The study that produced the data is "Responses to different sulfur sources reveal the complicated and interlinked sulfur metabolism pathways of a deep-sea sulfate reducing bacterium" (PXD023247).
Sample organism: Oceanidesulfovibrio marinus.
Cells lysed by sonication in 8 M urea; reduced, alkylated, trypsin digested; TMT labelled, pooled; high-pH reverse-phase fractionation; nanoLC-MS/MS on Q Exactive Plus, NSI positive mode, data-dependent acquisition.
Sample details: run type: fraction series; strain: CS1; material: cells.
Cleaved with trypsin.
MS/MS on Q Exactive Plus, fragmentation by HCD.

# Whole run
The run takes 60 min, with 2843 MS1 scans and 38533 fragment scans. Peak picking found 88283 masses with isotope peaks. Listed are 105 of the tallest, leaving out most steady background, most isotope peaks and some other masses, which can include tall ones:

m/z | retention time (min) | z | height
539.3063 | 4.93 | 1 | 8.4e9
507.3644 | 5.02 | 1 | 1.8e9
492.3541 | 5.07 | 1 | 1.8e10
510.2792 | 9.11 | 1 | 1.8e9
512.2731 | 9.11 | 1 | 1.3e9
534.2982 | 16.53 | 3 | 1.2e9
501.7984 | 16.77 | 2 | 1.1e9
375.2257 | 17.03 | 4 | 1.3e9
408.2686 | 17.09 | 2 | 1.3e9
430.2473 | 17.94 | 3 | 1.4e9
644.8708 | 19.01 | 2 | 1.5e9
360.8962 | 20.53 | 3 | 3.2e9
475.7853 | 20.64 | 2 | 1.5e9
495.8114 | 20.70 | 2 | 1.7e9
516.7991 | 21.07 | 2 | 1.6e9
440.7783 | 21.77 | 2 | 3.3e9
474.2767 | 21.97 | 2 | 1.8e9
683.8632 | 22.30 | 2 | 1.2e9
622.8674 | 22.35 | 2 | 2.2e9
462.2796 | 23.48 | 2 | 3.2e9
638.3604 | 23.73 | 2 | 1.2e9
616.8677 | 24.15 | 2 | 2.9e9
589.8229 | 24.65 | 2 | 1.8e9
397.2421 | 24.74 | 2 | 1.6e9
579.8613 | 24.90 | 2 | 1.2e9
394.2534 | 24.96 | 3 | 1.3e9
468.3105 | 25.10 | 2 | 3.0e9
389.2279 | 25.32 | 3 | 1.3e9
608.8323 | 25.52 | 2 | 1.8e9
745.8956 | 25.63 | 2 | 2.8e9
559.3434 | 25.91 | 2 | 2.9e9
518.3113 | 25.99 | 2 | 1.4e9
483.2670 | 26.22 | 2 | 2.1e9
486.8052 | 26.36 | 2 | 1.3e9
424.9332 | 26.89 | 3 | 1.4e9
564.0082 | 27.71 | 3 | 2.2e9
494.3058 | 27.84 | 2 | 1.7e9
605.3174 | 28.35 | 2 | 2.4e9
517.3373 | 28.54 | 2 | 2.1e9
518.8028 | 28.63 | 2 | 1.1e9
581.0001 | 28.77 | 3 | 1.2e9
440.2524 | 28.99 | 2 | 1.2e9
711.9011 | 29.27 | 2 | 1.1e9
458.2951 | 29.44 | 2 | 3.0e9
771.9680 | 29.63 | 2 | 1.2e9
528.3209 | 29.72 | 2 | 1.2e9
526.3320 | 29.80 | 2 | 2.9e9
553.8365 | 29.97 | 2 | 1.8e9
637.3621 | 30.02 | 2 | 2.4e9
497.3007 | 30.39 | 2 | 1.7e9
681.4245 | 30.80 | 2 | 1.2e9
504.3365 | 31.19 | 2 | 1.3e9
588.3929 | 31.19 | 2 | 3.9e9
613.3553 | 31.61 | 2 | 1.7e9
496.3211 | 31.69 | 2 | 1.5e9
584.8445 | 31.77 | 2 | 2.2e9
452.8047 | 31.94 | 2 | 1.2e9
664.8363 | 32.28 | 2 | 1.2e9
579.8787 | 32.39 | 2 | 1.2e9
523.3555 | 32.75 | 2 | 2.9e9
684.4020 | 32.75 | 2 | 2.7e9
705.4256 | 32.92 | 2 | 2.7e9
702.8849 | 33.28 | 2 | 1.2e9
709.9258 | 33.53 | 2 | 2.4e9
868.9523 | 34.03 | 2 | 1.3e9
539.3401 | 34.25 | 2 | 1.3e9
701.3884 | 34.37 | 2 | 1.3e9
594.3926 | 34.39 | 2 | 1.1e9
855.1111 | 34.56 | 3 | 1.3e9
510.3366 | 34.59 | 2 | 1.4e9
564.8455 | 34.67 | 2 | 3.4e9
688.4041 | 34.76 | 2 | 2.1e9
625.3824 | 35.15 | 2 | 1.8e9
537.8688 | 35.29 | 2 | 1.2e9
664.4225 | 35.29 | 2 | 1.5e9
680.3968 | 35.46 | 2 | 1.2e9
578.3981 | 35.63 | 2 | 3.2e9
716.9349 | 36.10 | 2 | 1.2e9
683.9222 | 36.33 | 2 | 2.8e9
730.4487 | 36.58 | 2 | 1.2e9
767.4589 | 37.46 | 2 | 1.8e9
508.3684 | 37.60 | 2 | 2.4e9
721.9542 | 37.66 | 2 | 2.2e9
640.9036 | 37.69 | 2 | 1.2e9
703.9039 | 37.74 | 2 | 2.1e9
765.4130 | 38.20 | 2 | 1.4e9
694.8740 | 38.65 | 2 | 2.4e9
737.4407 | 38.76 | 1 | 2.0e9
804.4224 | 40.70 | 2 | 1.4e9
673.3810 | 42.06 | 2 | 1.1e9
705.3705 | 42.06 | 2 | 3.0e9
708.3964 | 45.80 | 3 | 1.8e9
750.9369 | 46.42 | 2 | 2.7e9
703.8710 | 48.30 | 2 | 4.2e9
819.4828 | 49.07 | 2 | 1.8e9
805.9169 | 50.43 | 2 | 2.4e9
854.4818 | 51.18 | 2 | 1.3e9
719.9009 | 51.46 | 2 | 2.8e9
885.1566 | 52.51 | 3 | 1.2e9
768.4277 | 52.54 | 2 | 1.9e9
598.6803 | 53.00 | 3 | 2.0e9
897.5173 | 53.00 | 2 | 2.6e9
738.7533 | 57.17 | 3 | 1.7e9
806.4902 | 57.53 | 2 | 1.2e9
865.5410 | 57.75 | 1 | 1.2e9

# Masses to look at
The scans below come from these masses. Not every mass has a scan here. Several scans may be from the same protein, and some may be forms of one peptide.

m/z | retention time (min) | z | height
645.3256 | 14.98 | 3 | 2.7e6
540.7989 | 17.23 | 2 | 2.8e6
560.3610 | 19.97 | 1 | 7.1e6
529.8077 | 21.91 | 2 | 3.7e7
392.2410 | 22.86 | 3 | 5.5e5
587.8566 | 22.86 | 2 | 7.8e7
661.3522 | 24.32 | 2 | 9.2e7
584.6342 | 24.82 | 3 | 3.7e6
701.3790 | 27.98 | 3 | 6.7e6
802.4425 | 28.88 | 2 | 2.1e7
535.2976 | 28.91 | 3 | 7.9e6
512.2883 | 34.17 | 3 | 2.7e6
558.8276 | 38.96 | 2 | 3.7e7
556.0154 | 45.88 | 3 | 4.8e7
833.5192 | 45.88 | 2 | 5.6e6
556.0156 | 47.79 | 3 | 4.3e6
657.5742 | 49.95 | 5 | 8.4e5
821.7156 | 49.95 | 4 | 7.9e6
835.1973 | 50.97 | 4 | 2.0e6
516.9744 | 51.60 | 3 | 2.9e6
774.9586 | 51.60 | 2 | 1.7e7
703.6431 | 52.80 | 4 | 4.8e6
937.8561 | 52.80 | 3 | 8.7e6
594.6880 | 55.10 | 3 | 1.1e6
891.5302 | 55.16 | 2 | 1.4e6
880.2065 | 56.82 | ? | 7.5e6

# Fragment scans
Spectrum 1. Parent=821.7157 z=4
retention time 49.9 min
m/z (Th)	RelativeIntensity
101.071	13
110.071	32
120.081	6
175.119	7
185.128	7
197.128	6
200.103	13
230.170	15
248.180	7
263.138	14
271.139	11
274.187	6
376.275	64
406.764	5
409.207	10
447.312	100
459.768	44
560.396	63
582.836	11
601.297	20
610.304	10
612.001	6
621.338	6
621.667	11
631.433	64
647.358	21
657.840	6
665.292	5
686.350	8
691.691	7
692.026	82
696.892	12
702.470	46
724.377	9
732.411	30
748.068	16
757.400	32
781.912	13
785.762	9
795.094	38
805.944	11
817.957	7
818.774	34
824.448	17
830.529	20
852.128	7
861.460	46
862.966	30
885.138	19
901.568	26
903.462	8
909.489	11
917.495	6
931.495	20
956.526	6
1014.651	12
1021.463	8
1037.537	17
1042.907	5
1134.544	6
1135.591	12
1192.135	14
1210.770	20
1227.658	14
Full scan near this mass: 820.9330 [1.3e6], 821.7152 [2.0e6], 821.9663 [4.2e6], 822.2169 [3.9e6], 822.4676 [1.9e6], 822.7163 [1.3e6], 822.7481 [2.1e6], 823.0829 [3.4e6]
Best hit: (+229.16)-DK(+229.16)TDFVEVAFNHPDPVIAQAALAK(+229.16)
Estimated confidence: 0.99
From: Polysaccharide chain length determinant protein, PEP-CTERM locus subfamily (E8L03_01685, A0ABX6NAU2)
Labelled peaks: 376.275 is y1, 447.312 is y2, 560.396 is y3, 631.433 is y4, 702.470 is y5, 830.529 is y6, 901.568 is y7, 1014.651 is y8, 1210.770 is y10, 459.768 is b4²⁺, 582.836 is b6²⁺, 647.358 is b7²⁺, 696.892 is b8²⁺, 732.411 is b9²⁺, 805.944 is b10²⁺, 862.966 is b11²⁺, 931.495 is b12²⁺, 621.338 is b12³⁺, 1037.537 is b14²⁺, 692.026 is b14³⁺, 724.377 is b15³⁺, 1135.591 is b16²⁺, 757.400 is b16³⁺, 1192.135 is b17²⁺, 795.094 is b17³⁺, 1227.658 is b18²⁺, 818.774 is b18³⁺, 861.460 is b19³⁺, 885.138 is b20³⁺, 185.128 is int IA, 197.128 is int PV, 200.103 is int AQ, 271.139 is int AQA, 409.207 is int PDPV, 101.071 is immonium Q, 110.071 is immonium H, 120.081 is immonium F, 230.170 is tag ion, 621.667 is b12³⁺ iso1

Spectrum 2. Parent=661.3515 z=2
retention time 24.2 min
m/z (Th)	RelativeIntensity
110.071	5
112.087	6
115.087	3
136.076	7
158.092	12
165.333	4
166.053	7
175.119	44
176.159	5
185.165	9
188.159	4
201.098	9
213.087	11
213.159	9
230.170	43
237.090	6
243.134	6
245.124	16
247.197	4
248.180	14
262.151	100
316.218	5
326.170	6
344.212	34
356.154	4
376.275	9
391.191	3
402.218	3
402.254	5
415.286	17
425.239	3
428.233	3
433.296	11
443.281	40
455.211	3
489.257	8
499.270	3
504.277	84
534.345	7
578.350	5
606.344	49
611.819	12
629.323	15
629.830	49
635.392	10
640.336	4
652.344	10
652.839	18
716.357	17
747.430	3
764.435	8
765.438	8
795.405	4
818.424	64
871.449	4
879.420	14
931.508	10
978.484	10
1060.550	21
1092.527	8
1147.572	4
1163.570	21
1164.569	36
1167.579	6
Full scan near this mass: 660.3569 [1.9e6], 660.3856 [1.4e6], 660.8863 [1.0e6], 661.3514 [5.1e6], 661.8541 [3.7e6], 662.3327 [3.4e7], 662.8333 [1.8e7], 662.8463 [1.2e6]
Best hit: (+229.16)-NVYPDIESR
Estimated confidence: 0.99
From: Polysaccharide chain length determinant protein, PEP-CTERM locus subfamily (E8L03_01685, A0ABX6NAU2)
Labelled peaks: 175.119 is y1, 262.151 is y2, 391.191 is y3, 504.277 is y4, 716.357 is y6, 879.420 is y7, 978.484 is y8, 344.212 is b1, 443.281 is b2, 606.344 is b3, 818.424 is b5, 931.508 is b6, 1060.550 is b7, 1147.572 is b8, 158.092 is y1-NH3, 245.124 is y2-NH3, 316.218 is a1, 415.286 is a2, 578.350 is a3, 652.344 is precursor-H2O²⁺, 652.839 is precursor-NH3²⁺, 213.087 is int PD, 243.134 is int IE, 326.170 is int PDI, 455.211 is int PDIE, 112.087 is immonium R-NH3, 136.076 is immonium Y, 230.170 is tag ion

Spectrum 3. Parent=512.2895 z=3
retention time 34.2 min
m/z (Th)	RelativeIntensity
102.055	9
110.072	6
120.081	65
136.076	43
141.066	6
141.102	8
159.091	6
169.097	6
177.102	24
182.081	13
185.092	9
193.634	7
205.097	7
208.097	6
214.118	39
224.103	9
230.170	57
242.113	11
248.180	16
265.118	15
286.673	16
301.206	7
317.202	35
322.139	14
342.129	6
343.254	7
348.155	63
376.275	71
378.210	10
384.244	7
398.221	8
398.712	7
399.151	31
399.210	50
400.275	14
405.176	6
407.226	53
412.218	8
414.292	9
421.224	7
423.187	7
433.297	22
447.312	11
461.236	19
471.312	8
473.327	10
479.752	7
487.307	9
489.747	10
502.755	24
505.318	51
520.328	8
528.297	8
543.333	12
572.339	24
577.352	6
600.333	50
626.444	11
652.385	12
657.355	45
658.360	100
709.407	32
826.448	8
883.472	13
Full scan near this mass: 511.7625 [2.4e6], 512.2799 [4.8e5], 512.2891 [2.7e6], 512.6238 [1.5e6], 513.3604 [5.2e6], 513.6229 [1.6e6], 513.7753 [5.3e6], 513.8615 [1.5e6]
Best hit: none found

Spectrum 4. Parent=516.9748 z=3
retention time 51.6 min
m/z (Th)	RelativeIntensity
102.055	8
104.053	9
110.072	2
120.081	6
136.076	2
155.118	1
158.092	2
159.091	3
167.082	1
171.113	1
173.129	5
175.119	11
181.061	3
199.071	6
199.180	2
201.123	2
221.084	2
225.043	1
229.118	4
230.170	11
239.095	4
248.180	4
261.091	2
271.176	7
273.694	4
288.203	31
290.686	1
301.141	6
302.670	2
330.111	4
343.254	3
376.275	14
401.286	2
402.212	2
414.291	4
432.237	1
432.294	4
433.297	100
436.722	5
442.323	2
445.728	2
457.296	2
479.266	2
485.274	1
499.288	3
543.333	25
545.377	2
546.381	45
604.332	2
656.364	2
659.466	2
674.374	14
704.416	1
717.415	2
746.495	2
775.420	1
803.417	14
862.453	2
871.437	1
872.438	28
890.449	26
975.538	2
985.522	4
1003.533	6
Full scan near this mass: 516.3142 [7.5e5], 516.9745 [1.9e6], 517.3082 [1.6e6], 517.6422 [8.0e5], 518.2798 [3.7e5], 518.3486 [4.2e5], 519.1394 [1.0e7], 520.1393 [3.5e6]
Best hit: (+229.16)-LAEMESILGK(+229.16)
Estimated confidence: 0.99
From: TolC family protein (DQK91_16945, A0A6P1ZGU8)
Labelled peaks: 376.275 is y1, 433.297 is y2, 546.381 is y3, 273.694 is y3²⁺, 659.466 is y4, 746.495 is y5, 343.254 is b1, 414.291 is b2, 543.333 is b3, 674.374 is b4, 803.417 is b5, 890.449 is b6, 1003.533 is b7, 656.364 is b4-H2O, 872.438 is b6-H2O, 985.522 is b7-H2O, 775.420 is a5, 862.453 is a6, 975.538 is a7, 171.113 is int LG, 173.129 is int SI-CO, 201.123 is int SI, 261.091 is int EM, 102.055 is immonium E, 104.053 is immonium M, 230.170 is tag ion

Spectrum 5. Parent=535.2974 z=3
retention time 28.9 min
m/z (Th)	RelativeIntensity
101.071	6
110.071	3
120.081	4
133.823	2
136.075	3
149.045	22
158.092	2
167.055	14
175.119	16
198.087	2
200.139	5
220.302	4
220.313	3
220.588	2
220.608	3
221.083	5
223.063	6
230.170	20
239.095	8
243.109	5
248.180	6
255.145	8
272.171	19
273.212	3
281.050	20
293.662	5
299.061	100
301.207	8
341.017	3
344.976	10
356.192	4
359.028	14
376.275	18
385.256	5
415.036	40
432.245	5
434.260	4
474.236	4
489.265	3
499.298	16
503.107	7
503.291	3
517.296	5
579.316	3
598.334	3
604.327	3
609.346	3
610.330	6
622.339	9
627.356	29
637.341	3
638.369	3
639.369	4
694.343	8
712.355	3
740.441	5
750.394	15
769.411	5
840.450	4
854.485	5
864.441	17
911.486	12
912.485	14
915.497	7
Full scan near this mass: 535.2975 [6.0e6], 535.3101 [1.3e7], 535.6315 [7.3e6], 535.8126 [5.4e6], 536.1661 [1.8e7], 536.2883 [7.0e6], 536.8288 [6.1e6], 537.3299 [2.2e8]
Best hit: (+229.16)-FGTSQNIQNIPR
Estimated confidence: 0.99
From: Glycosyltransferase (E8L03_13080, A0ABX6NGP6)
Labelled peaks: 175.119 is y1, 272.171 is y2, 385.256 is y3, 499.298 is y4, 627.356 is y5, 740.441 is y6, 854.485 is y7, 434.260 is b2, 622.339 is b4, 750.394 is b5, 864.441 is b6, 158.092 is y1-NH3, 255.145 is y2-NH3, 610.330 is y5-NH3, 517.296 is b3-H2O, 604.327 is b4-H2O, 356.192 is int QNI, 101.071 is immonium Q, 120.081 is immonium F, 230.170 is tag ion

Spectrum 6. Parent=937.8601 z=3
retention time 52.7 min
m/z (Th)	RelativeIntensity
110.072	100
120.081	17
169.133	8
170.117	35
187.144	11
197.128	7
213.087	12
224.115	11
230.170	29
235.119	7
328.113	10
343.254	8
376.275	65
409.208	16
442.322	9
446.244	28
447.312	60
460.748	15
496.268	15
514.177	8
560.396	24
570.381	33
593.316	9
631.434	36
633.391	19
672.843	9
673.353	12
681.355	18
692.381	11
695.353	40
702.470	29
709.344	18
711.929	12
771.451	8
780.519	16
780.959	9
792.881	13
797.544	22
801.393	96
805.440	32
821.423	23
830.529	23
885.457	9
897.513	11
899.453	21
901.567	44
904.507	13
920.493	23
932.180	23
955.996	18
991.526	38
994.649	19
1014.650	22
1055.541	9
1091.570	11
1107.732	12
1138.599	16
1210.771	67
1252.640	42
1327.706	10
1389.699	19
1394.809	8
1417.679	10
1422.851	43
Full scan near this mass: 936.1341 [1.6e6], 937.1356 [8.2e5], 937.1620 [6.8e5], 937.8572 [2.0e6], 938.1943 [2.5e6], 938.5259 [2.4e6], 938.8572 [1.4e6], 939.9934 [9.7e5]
Compared with scan 1, the neutral mass is about 472.28 Da lighter. Shared peaks include scan 1's y2, y3, y4, y5, y6, y7, y8 and y10. Shifted by that mass, divided by the ion's charge: scan 1's b12²⁺ to 695.353 (b10²⁺ here), b14²⁺ to 801.393 (b12²⁺ here), b16²⁺ to 899.453 (b14²⁺ here), b17²⁺ to 955.996 (b15²⁺ here).
Best hit: (+229.16)-TDFVEVAFNHPDPVIAQAALAK(+229.16)
Estimated confidence: 0.90
From: Polysaccharide chain length determinant protein, PEP-CTERM locus subfamily (E8L03_01685, A0ABX6NAU2)
Labelled peaks: 376.275 is y1, 447.312 is y2, 560.396 is y3, 631.434 is y4, 702.470 is y5, 830.529 is y6, 901.567 is y7, 1014.650 is y8, 1210.771 is y10, 1422.851 is y12, 711.929 is y12²⁺, 446.244 is b2, 593.316 is b3, 692.381 is b4, 821.423 is b5, 920.493 is b6, 991.526 is b7, 1138.599 is b8, 1252.640 is b9, 1389.699 is b10, 695.353 is b10²⁺, 801.393 is b12²⁺, 899.453 is b14²⁺, 955.996 is b15²⁺, 1055.541 is b17²⁺, 771.451 is y13-H2O²⁺, 792.881 is b12-NH3²⁺, 932.180 is precursor-NH3³⁺, 169.133 is int PV-CO, 197.128 is int PV, 213.087 is int PD, 235.119 is int HP, 409.208 is int PDPV, 110.072 is immonium H, 120.081 is immonium F, 230.170 is tag ion

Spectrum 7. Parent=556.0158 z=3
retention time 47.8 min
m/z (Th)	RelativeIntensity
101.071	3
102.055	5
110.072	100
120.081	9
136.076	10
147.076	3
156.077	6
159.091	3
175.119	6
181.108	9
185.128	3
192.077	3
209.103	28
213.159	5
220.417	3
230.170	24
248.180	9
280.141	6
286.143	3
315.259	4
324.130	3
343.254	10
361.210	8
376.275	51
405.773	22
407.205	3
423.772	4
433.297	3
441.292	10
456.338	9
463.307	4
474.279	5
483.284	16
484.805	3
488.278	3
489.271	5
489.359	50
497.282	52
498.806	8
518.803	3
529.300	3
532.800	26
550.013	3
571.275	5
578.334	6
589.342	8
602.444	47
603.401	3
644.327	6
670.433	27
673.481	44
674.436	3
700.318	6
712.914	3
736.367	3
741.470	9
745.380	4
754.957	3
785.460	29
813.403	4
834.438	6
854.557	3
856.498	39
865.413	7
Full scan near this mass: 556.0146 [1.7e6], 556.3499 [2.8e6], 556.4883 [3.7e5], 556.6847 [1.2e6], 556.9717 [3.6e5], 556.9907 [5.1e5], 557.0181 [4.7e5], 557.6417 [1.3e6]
Best hit: (+229.16)-LLVDDAHALLK(+229.16)
Estimated confidence: 0.99
From: DUF883 domain-containing protein (E8L03_04145, A0ABX6NC45)
Labelled peaks: 376.275 is y1, 489.359 is y2, 602.444 is y3, 673.481 is y4, 405.773 is y5²⁺, 441.292 is y6²⁺, 498.806 is y7²⁺, 343.254 is b1, 456.338 is b2, 670.433 is b4, 785.460 is b5, 856.498 is b6, 497.282 is b7²⁺, 532.800 is b8²⁺, 589.342 is b9²⁺, 488.278 is b7-H2O²⁺, 315.259 is a1, 550.013 is precursor-H2O³⁺, 181.108 is int AH-CO, 185.128 is int AL, 209.103 is int AH, 213.159 is int LV, 280.141 is int AHA, 324.130 is int DAH, 110.072 is immonium H, 230.170 is tag ion

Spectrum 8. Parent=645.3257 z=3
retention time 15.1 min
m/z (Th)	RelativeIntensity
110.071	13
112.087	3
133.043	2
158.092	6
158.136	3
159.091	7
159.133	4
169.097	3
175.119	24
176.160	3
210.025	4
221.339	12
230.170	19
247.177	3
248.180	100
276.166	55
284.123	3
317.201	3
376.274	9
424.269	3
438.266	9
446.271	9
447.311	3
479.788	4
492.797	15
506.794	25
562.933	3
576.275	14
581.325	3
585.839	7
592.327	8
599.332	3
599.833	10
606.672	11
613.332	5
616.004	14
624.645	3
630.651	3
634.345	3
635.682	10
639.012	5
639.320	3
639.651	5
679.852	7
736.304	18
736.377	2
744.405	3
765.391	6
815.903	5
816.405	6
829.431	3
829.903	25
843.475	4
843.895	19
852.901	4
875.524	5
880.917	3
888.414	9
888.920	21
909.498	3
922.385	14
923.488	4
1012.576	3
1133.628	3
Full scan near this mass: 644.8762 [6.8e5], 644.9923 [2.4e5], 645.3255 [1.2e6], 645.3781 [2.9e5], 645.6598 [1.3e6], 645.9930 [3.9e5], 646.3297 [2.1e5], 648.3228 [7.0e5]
Best hit: not identified

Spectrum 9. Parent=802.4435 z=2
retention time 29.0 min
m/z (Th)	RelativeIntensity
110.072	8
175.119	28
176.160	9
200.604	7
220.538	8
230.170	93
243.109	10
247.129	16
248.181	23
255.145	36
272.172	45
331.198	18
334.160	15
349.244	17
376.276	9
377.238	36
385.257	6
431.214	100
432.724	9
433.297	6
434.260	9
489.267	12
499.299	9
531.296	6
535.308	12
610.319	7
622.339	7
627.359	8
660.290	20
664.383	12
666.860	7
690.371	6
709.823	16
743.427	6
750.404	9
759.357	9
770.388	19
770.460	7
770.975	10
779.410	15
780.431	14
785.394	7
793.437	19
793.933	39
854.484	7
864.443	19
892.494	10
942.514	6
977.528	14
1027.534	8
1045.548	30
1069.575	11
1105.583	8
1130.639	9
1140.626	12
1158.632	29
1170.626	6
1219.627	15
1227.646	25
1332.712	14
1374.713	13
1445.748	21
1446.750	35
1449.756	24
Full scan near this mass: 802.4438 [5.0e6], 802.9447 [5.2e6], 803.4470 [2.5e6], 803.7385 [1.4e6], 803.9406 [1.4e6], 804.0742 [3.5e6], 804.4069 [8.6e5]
The same neutral mass as scan 5, in a different charge state and at about the same time. Recurring here: that scan's b5, b6, y1, y2, y3, y4, y5 and y7.
Best hit: (+229.16)-FGTSQNIQNIPR
Estimated confidence: 0.99
From: Glycosyltransferase (E8L03_13080, A0ABX6NGP6)
Labelled peaks: 175.119 is y1, 272.172 is y2, 385.257 is y3, 499.299 is y4, 627.359 is y5, 854.484 is y7, 1069.575 is y9, 1170.626 is y10, 1227.646 is y11, 377.238 is b1, 434.260 is b2, 535.308 is b3, 622.339 is b4, 750.404 is b5, 864.443 is b6, 977.528 is b7, 1105.583 is b8, 1219.627 is b9, 1332.712 is b10, 255.145 is y2-NH3, 349.244 is a1, 793.437 is precursor-H2O²⁺, 793.933 is precursor-NH3²⁺, 230.170 is tag ion

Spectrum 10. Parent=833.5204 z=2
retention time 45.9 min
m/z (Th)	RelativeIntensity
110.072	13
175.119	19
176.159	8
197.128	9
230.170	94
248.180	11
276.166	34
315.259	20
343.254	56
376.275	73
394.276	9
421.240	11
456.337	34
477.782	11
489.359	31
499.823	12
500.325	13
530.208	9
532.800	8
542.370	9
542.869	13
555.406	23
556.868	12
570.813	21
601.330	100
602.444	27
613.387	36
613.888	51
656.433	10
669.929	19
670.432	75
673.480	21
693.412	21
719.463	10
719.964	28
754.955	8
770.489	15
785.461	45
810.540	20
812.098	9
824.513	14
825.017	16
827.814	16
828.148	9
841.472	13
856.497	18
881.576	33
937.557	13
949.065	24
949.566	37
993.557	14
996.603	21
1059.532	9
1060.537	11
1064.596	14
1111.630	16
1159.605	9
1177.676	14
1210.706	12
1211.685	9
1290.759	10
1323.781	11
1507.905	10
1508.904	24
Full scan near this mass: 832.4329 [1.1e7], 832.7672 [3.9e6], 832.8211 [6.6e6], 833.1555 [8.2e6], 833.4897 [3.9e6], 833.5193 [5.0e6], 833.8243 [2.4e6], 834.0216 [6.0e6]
Same neutral mass as scan 7, at another charge, but 2 min earlier. Shared peaks include that scan's b4, b5, b6, b8²⁺, y1, y2, y3 and y4.
Best hit: (+229.16)-LLVDDAHALLK(+229.16)
Estimated confidence: 0.99
From: DUF883 domain-containing protein (E8L03_04145, A0ABX6NC45)
Labelled peaks: 376.275 is y1, 489.359 is y2, 602.444 is y3, 673.480 is y4, 810.540 is y5, 881.576 is y6, 996.603 is y7, 1111.630 is y8, 1210.706 is y9, 1323.781 is y10, 343.254 is b1, 456.337 is b2, 555.406 is b3, 670.432 is b4, 785.461 is b5, 856.497 is b6, 993.557 is b7, 1064.596 is b8, 532.800 is b8²⁺, 1177.676 is b9, 1290.759 is b10, 315.259 is a1, 824.513 is precursor-H2O²⁺, 110.072 is immonium H, 230.170 is tag ion, 825.017 is precursor-H2O²⁺ iso1

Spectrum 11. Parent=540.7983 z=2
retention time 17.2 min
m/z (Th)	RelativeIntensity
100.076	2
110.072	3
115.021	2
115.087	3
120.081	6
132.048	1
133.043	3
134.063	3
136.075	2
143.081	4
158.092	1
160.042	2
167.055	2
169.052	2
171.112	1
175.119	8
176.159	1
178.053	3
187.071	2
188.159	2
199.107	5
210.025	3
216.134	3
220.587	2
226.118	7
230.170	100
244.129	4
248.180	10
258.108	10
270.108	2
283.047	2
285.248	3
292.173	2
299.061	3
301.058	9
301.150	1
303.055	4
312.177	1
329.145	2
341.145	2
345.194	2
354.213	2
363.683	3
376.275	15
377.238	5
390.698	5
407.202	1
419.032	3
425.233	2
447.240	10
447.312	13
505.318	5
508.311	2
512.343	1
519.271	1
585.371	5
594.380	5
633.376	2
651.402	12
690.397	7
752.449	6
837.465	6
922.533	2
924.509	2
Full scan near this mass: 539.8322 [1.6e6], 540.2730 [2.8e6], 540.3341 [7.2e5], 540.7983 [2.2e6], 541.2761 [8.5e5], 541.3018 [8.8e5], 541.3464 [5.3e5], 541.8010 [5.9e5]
Best hit: AADATGFAK(+229.16)
Estimated confidence: 0.99
From: histidine kinase (E8L03_03605, A0ABX6NCU8)
Labelled peaks: 376.275 is y1, 447.312 is y2, 594.380 is y3, 651.402 is y4, 752.449 is y5, 143.081 is b2, 258.108 is b3, 329.145 is b4, 115.087 is a2, 301.150 is a4, 120.081 is immonium F, 230.170 is tag ion

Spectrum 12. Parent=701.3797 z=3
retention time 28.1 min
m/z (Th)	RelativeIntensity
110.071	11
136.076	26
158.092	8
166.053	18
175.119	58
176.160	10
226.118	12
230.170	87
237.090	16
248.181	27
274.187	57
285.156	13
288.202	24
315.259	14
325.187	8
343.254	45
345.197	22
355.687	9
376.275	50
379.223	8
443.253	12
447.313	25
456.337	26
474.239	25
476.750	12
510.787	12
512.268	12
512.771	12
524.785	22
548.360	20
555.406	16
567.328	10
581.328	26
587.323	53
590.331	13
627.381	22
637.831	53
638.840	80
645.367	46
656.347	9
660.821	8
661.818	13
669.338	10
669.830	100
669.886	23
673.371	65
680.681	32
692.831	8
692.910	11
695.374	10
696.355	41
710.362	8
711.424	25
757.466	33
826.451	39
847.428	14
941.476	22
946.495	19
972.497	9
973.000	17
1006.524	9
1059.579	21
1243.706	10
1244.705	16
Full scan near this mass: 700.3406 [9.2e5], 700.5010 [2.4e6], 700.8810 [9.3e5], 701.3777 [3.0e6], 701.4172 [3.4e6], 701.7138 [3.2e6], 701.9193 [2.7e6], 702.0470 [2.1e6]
Best hit: (+229.16)-LREEQYLN(+0.98)DYTAK(+229.16)
Estimated confidence: 0.99
From: Polysaccharide chain length determinant protein, PEP-CTERM locus subfamily (E8L03_01685, A0ABX6NAU2)
Labelled peaks: 376.275 is y1, 447.313 is y2, 548.360 is y3, 711.424 is y4, 826.451 is y5, 941.476 is y6, 343.254 is b1, 379.223 is b4²⁺, 443.253 is b5²⁺, 524.785 is b6²⁺, 581.328 is b7²⁺, 638.840 is b8²⁺, 696.355 is b9²⁺, 315.259 is a1, 695.374 is precursor-H2O³⁺, 136.076 is immonium Y, 230.170 is tag ion

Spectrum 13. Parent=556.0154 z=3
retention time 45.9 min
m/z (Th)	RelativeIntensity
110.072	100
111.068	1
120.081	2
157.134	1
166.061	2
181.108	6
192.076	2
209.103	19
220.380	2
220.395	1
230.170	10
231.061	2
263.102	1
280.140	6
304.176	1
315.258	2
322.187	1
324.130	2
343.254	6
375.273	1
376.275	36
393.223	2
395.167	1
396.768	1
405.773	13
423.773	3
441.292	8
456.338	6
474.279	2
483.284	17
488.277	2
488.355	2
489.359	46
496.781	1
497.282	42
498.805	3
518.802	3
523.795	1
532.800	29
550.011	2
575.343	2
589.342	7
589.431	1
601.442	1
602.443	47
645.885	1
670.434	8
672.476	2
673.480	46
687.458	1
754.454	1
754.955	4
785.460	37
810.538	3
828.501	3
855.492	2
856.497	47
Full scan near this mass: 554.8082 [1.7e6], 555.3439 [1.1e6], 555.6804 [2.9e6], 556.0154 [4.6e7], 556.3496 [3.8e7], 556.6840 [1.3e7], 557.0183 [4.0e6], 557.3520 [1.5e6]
Same precursor as scan 7, but 2 min earlier. Recurring here: scan 7's b9²⁺, y1, y2, y3, y4, y5²⁺, y6²⁺ and y7²⁺.
Best hit: (+229.16)-LLVDDAHALLK(+229.16)
Estimated confidence: 0.99
From: DUF883 domain-containing protein (E8L03_04145, A0ABX6NC45)
Labelled peaks: 376.275 is y1, 489.359 is y2, 602.443 is y3, 673.480 is y4, 810.538 is y5, 405.773 is y5²⁺, 441.292 is y6²⁺, 498.805 is y7²⁺, 343.254 is b1, 456.338 is b2, 670.434 is b4, 785.460 is b5, 856.497 is b6, 497.282 is b7²⁺, 532.800 is b8²⁺, 589.342 is b9²⁺, 645.885 is b10²⁺, 488.277 is b7-H2O²⁺, 523.795 is b8-H2O²⁺, 315.258 is a1, 828.501 is a6, 550.011 is precursor-H2O³⁺, 181.108 is int AH-CO, 209.103 is int AH, 231.061 is int DD, 280.140 is int AHA, 322.187 is int HAL, 324.130 is int DAH, 393.223 is int AHAL, 395.167 is int DAHA, 110.072 is immonium H, 230.170 is tag ion

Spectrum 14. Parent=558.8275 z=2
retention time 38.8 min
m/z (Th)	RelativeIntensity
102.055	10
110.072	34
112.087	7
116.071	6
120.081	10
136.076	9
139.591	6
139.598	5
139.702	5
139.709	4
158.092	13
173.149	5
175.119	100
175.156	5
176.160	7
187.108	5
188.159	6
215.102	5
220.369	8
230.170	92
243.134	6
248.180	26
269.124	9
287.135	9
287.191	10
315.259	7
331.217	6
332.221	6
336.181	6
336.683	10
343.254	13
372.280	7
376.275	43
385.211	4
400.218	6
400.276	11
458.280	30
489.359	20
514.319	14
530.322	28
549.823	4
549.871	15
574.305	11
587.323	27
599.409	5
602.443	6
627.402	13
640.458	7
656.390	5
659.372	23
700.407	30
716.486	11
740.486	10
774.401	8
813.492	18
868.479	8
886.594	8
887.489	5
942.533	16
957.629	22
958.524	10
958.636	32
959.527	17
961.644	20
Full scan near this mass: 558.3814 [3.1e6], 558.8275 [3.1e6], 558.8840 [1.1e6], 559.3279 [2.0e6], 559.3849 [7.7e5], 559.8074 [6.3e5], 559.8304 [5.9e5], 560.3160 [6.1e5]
Best hit: (+229.16)-LDEILER
Estimated confidence: 0.99
From: Pyruvate kinase (pyk, A0A6P1ZLP8)
Labelled peaks: 175.119 is y1, 659.372 is y5, 774.401 is y6, 343.254 is b1, 458.280 is b2, 587.323 is b3, 700.407 is b4, 813.492 is b5, 942.533 is b6, 158.092 is y1-NH3, 287.135 is y2-NH3, 400.218 is y3-NH3, 315.259 is a1, 549.823 is precursor-H2O²⁺, 102.055 is immonium E, 112.087 is immonium R-NH3, 230.170 is tag ion

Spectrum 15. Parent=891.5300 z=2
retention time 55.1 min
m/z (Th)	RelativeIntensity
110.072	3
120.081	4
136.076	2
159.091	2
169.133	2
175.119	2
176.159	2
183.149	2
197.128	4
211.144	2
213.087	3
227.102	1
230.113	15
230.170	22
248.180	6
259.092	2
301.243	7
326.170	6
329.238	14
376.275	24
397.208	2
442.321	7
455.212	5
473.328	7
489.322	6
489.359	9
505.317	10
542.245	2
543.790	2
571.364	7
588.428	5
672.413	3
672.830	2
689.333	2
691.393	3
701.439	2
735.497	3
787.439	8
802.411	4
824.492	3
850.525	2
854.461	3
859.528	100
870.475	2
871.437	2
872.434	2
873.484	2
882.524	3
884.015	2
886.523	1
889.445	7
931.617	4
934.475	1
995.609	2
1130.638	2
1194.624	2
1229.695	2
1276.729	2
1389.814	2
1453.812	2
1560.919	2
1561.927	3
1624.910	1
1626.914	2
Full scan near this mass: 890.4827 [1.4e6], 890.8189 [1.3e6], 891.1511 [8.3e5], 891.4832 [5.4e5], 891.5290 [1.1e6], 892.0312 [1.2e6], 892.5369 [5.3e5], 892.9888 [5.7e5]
Best hit: (+229.16)-VLETDM(+15.99)LFVLK(+229.16)
Estimated confidence: 0.99
From: Pyruvate kinase (pyk, A0A6P1ZLP8)
Labelled peaks: 376.275 is y1, 489.359 is y2, 588.428 is y3, 735.497 is y4, 995.609 is y6, 1453.812 is y10, 329.238 is b1, 442.321 is b2, 571.364 is b3, 672.413 is b4, 787.439 is b5, 934.475 is b6, 1194.624 is b8, 931.617 is y6-CH4SO, 1276.729 is y9-CH4SO, 1389.814 is y10-CH4SO, 870.475 is b6-CH4SO, 1229.695 is b9-CH4SO, 301.243 is a1, 859.528 is precursor-CH4SO²⁺, 882.524 is precursor-H2O²⁺, 120.081 is immonium F, 230.170 is tag ion

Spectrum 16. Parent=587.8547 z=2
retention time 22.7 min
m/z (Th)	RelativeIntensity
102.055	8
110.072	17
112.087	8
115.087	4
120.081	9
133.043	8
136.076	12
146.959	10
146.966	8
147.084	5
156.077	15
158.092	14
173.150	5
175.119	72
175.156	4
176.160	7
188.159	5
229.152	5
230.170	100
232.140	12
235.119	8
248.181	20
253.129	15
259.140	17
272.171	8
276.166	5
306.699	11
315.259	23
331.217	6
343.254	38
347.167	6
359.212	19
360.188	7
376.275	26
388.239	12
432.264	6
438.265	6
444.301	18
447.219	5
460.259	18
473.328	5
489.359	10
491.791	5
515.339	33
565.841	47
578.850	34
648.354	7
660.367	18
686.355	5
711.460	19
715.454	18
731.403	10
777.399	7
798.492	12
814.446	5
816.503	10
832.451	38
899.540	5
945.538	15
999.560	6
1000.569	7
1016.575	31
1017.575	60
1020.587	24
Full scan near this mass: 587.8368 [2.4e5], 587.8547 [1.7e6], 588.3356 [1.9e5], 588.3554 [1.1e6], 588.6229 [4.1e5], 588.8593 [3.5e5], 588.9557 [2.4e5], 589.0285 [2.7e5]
Best hit: (+229.16)-LTAPVSTTR
Estimated confidence: 0.99
From: TolC family protein (DQK91_16945, A0A6P1ZGU8)
Labelled peaks: 175.119 is y1, 276.166 is y2, 660.367 is y6, 731.403 is y7, 832.451 is y8, 343.254 is b1, 444.301 is b2, 515.339 is b3, 711.460 is b5, 798.492 is b6, 899.540 is b7, 158.092 is y1-NH3, 259.140 is y2-NH3, 360.188 is y3-NH3, 447.219 is y4-NH3, 814.446 is y8-H2O, 315.259 is a1, 578.850 is precursor-H2O²⁺, 112.087 is immonium R-NH3, 230.170 is tag ion

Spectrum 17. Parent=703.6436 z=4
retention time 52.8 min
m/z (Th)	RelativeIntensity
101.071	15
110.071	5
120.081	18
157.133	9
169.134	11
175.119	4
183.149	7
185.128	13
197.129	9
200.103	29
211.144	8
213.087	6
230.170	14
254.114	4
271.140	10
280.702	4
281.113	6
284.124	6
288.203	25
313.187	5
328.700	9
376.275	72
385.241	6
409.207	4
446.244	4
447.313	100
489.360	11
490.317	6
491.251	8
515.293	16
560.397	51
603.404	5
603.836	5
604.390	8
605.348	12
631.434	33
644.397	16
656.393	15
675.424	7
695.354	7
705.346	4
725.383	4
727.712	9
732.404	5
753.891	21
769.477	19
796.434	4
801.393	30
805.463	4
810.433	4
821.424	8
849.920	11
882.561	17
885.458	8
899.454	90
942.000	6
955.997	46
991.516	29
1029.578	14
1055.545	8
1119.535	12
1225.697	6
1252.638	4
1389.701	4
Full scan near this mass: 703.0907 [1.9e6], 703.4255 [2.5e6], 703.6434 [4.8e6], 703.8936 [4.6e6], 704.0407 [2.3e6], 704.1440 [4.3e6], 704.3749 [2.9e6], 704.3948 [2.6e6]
Same neutral mass as scan 6, in a different charge state and at about the same time. Recurring here: scan 6's b12²⁺, b14²⁺, b15²⁺, b17²⁺, y1, y2, y3 and y4.
Best hit: (+229.16)-TDFVEVAFNHPDPVIAQAALAK(+229.16)
Estimated confidence: 0.99
From: Polysaccharide chain length determinant protein, PEP-CTERM locus subfamily (E8L03_01685, A0ABX6NAU2)
Labelled peaks: 376.275 is y1, 447.313 is y2, 560.397 is y3, 280.702 is y3²⁺, 631.434 is y4, 446.244 is b2, 821.424 is b5, 1252.638 is b9, 1389.701 is b10, 695.354 is b10²⁺, 801.393 is b12²⁺, 849.920 is b13²⁺, 899.454 is b14²⁺, 955.997 is b15²⁺, 1055.545 is b17²⁺, 157.133 is int IA-CO, 169.134 is int PV-CO, 185.128 is int IA, 197.129 is int PV, 200.103 is int AQ, 213.087 is int PD, 271.140 is int AQA, 313.187 is int IAQ, 409.207 is int PDPV, 101.071 is immonium Q, 110.071 is immonium H, 120.081 is immonium F, 230.170 is tag ion

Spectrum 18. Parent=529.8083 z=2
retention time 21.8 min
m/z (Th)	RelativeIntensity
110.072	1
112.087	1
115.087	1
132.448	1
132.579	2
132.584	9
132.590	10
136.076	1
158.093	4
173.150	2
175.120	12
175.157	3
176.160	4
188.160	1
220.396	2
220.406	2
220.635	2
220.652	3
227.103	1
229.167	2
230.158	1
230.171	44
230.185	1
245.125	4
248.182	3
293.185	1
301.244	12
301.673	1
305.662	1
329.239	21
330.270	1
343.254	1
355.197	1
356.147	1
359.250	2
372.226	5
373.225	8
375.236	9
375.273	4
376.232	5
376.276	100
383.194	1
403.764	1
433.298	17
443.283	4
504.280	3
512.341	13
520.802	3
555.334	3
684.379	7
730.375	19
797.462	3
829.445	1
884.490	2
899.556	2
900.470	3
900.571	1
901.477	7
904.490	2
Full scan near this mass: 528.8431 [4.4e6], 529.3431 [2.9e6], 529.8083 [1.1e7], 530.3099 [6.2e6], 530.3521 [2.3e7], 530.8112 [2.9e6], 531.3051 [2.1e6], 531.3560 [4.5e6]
Best hit: (+229.16)-VPEELSR
Estimated confidence: 0.98
From: TolC family protein (DQK91_16945, A0A6P1ZGU8)
Labelled peaks: 175.120 is y1, 375.236 is y3, 504.280 is y4, 730.375 is y6, 329.239 is b1, 555.334 is b3, 684.379 is b4, 797.462 is b5, 884.490 is b6, 158.093 is y1-NH3, 245.125 is y2-NH3, 301.244 is a1, 520.802 is precursor-H2O²⁺, 356.147 is int PEE, 112.087 is immonium R-NH3, 230.171 is tag ion

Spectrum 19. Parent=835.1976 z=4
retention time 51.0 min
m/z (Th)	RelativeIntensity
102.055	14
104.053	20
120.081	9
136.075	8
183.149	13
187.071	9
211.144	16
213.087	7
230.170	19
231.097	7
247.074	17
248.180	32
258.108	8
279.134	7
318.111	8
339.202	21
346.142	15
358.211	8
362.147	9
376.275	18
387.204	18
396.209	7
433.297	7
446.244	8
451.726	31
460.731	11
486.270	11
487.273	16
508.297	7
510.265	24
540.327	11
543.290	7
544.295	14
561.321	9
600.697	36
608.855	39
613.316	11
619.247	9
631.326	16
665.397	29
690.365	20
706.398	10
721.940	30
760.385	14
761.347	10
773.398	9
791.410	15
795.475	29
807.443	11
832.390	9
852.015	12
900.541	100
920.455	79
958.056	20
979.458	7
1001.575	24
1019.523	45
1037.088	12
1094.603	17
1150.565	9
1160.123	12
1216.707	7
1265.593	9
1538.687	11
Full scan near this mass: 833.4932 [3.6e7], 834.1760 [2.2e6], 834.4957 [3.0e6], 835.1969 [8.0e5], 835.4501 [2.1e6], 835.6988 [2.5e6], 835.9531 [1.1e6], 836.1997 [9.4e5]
Best hit: none found

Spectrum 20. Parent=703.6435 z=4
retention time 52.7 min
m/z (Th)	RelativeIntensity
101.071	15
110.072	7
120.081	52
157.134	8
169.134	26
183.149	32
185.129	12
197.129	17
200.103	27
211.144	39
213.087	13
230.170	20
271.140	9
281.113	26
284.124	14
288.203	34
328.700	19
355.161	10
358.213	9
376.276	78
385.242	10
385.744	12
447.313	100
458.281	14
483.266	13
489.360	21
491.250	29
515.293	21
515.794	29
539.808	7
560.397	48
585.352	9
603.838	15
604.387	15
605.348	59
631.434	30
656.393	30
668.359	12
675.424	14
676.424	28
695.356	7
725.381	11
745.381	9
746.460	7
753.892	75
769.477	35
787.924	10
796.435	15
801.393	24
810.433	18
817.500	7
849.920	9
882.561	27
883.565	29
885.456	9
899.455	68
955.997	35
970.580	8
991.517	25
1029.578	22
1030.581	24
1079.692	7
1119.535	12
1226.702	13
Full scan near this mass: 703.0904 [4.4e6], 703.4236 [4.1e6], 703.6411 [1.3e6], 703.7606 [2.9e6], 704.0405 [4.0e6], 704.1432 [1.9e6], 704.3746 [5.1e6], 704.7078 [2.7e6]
The same precursor as scan 17 and at about the same time. Shared peaks include that scan's b12²⁺, b13²⁺, b14²⁺, b15²⁺, y1, y2, y3 and y4.
Best hit: (+229.16)-TDFVEVAFNHPDPVIAQAALAK(+229.16)
Estimated confidence: 0.90
From: Polysaccharide chain length determinant protein, PEP-CTERM locus subfamily (E8L03_01685, A0ABX6NAU2)
Labelled peaks: 376.276 is y1, 447.313 is y2, 560.397 is y3, 631.434 is y4, 695.356 is b10²⁺, 801.393 is b12²⁺, 849.920 is b13²⁺, 899.455 is b14²⁺, 955.997 is b15²⁺, 271.140 is int AQA, 101.071 is immonium Q, 110.072 is immonium H, 120.081 is immonium F, 230.170 is tag ion

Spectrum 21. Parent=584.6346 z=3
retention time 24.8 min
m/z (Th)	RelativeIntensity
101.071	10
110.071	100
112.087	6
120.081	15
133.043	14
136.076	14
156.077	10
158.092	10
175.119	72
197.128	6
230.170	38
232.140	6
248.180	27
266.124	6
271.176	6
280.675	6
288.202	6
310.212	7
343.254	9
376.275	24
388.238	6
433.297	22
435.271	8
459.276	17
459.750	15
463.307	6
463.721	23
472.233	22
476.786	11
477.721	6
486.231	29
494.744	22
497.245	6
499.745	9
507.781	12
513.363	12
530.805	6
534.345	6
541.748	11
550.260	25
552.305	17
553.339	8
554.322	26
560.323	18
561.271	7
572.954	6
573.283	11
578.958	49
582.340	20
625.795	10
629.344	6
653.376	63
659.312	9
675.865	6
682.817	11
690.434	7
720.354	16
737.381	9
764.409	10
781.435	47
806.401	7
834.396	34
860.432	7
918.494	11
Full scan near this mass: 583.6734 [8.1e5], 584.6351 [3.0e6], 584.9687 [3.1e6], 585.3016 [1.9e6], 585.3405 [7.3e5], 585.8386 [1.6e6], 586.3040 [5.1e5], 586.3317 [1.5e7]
Best hit: (+229.16)-GTATC(+57.02)NHQAFFIR
Estimated confidence: 0.99
From: Glycosyltransferase (E8L03_13080, A0ABX6NGP6)
Labelled peaks: 175.119 is y1, 288.202 is y2, 435.271 is y3, 582.340 is y4, 653.376 is y5, 781.435 is y6, 918.494 is y7, 459.750 is y7²⁺, 388.238 is b2, 459.276 is b3, 560.323 is b4, 720.354 is b5, 834.396 is b6, 486.231 is b7²⁺, 550.260 is b8²⁺, 659.312 is b10²⁺, 158.092 is y1-NH3, 271.176 is y2-NH3, 764.409 is y6-NH3, 477.721 is b7-NH3²⁺, 541.748 is b8-NH3²⁺, 806.401 is a6, 578.958 is precursor-NH3³⁺, 266.124 is int HQ, 101.071 is immonium Q, 110.071 is immonium H, 112.087 is immonium R-NH3, 120.081 is immonium F, 133.043 is immonium C(cam), 230.170 is tag ion

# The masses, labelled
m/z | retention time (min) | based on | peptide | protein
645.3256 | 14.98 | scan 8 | no label | -
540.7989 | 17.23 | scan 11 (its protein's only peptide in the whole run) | AADATGFAK(+229.16) | histidine kinase (A0ABX6NCU8) (rests on one peptide)
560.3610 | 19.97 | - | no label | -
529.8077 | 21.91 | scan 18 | (+229.16)-VPEELSR | TolC family protein (A0A6P1ZGU8)
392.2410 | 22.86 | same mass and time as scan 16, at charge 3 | (+229.16)-LTAPVSTTR | TolC family protein (A0A6P1ZGU8)
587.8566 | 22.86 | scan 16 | (+229.16)-LTAPVSTTR | TolC family protein (A0A6P1ZGU8)
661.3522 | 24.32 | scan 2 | (+229.16)-NVYPDIESR | Polysaccharide chain length determinant protein, PEP-CTERM locus subfamily (A0ABX6NAU2)
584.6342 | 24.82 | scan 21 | (+229.16)-GTATC(+57.02)NHQAFFIR | Glycosyltransferase (A0ABX6NGP6)
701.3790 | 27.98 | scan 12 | (+229.16)-LREEQYLN(+0.98)DYTAK(+229.16) | Polysaccharide chain length determinant protein, PEP-CTERM locus subfamily (A0ABX6NAU2)
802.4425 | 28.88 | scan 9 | (+229.16)-FGTSQNIQNIPR | Glycosyltransferase (A0ABX6NGP6)
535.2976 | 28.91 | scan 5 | (+229.16)-FGTSQNIQNIPR | Glycosyltransferase (A0ABX6NGP6)
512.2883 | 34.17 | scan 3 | no label | -
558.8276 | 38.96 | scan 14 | (+229.16)-LDEILER | pyk
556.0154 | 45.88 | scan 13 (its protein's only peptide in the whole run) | (+229.16)-LLVDDAHALLK(+229.16) | DUF883 domain-containing protein (A0ABX6NC45) (rests on one peptide)
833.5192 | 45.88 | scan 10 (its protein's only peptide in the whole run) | (+229.16)-LLVDDAHALLK(+229.16) | DUF883 domain-containing protein (A0ABX6NC45) (rests on one peptide)
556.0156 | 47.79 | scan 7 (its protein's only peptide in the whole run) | (+229.16)-LLVDDAHALLK(+229.16) | DUF883 domain-containing protein (A0ABX6NC45) (rests on one peptide)
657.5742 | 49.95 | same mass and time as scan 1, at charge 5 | (+229.16)-DK(+229.16)TDFVEVAFNHPDPVIAQAALAK(+229.16) | Polysaccharide chain length determinant protein, PEP-CTERM locus subfamily (A0ABX6NAU2)
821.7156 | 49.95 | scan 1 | (+229.16)-DK(+229.16)TDFVEVAFNHPDPVIAQAALAK(+229.16) | Polysaccharide chain length determinant protein, PEP-CTERM locus subfamily (A0ABX6NAU2)
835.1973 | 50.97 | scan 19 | no label | -
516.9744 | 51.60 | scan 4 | (+229.16)-LAEMESILGK(+229.16) | TolC family protein (A0A6P1ZGU8)
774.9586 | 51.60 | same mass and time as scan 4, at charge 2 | (+229.16)-LAEMESILGK(+229.16) | TolC family protein (A0A6P1ZGU8)
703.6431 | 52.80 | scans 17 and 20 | (+229.16)-TDFVEVAFNHPDPVIAQAALAK(+229.16) | Polysaccharide chain length determinant protein, PEP-CTERM locus subfamily (A0ABX6NAU2)
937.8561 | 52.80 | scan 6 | (+229.16)-TDFVEVAFNHPDPVIAQAALAK(+229.16) | Polysaccharide chain length determinant protein, PEP-CTERM locus subfamily (A0ABX6NAU2)
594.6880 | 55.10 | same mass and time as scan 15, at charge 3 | (+229.16)-VLETDM(+15.99)LFVLK(+229.16) | pyk
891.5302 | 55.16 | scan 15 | (+229.16)-VLETDM(+15.99)LFVLK(+229.16) | pyk
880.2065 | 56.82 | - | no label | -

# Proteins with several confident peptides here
- Scans 1, 2, 6, 12, 17 and 20: 4 peptides of Polysaccharide chain length determinant protein, PEP-CTERM locus subfamily (E8L03_01685, A0ABX6NAU2). These scans cover residues 106-114, 152-175 and 293-305 of its 494 residues.
- Scans 4, 16 and 18: 3 peptides of TolC family protein (DQK91_16945, A0A6P1ZGU8). These scans cover residues 167-173, 566-575 and 605-613 of its 617 residues.
- Scans 5, 9 and 21: 2 peptides of Glycosyltransferase (E8L03_13080, A0ABX6NGP6). These scans cover residues 145-157 and 224-235 of its 252 residues.
- Scans 14 and 15: 2 peptides of Pyruvate kinase (pyk, A0A6P1ZLP8). These scans cover residues 138-148 and 232-238 of its 485 residues.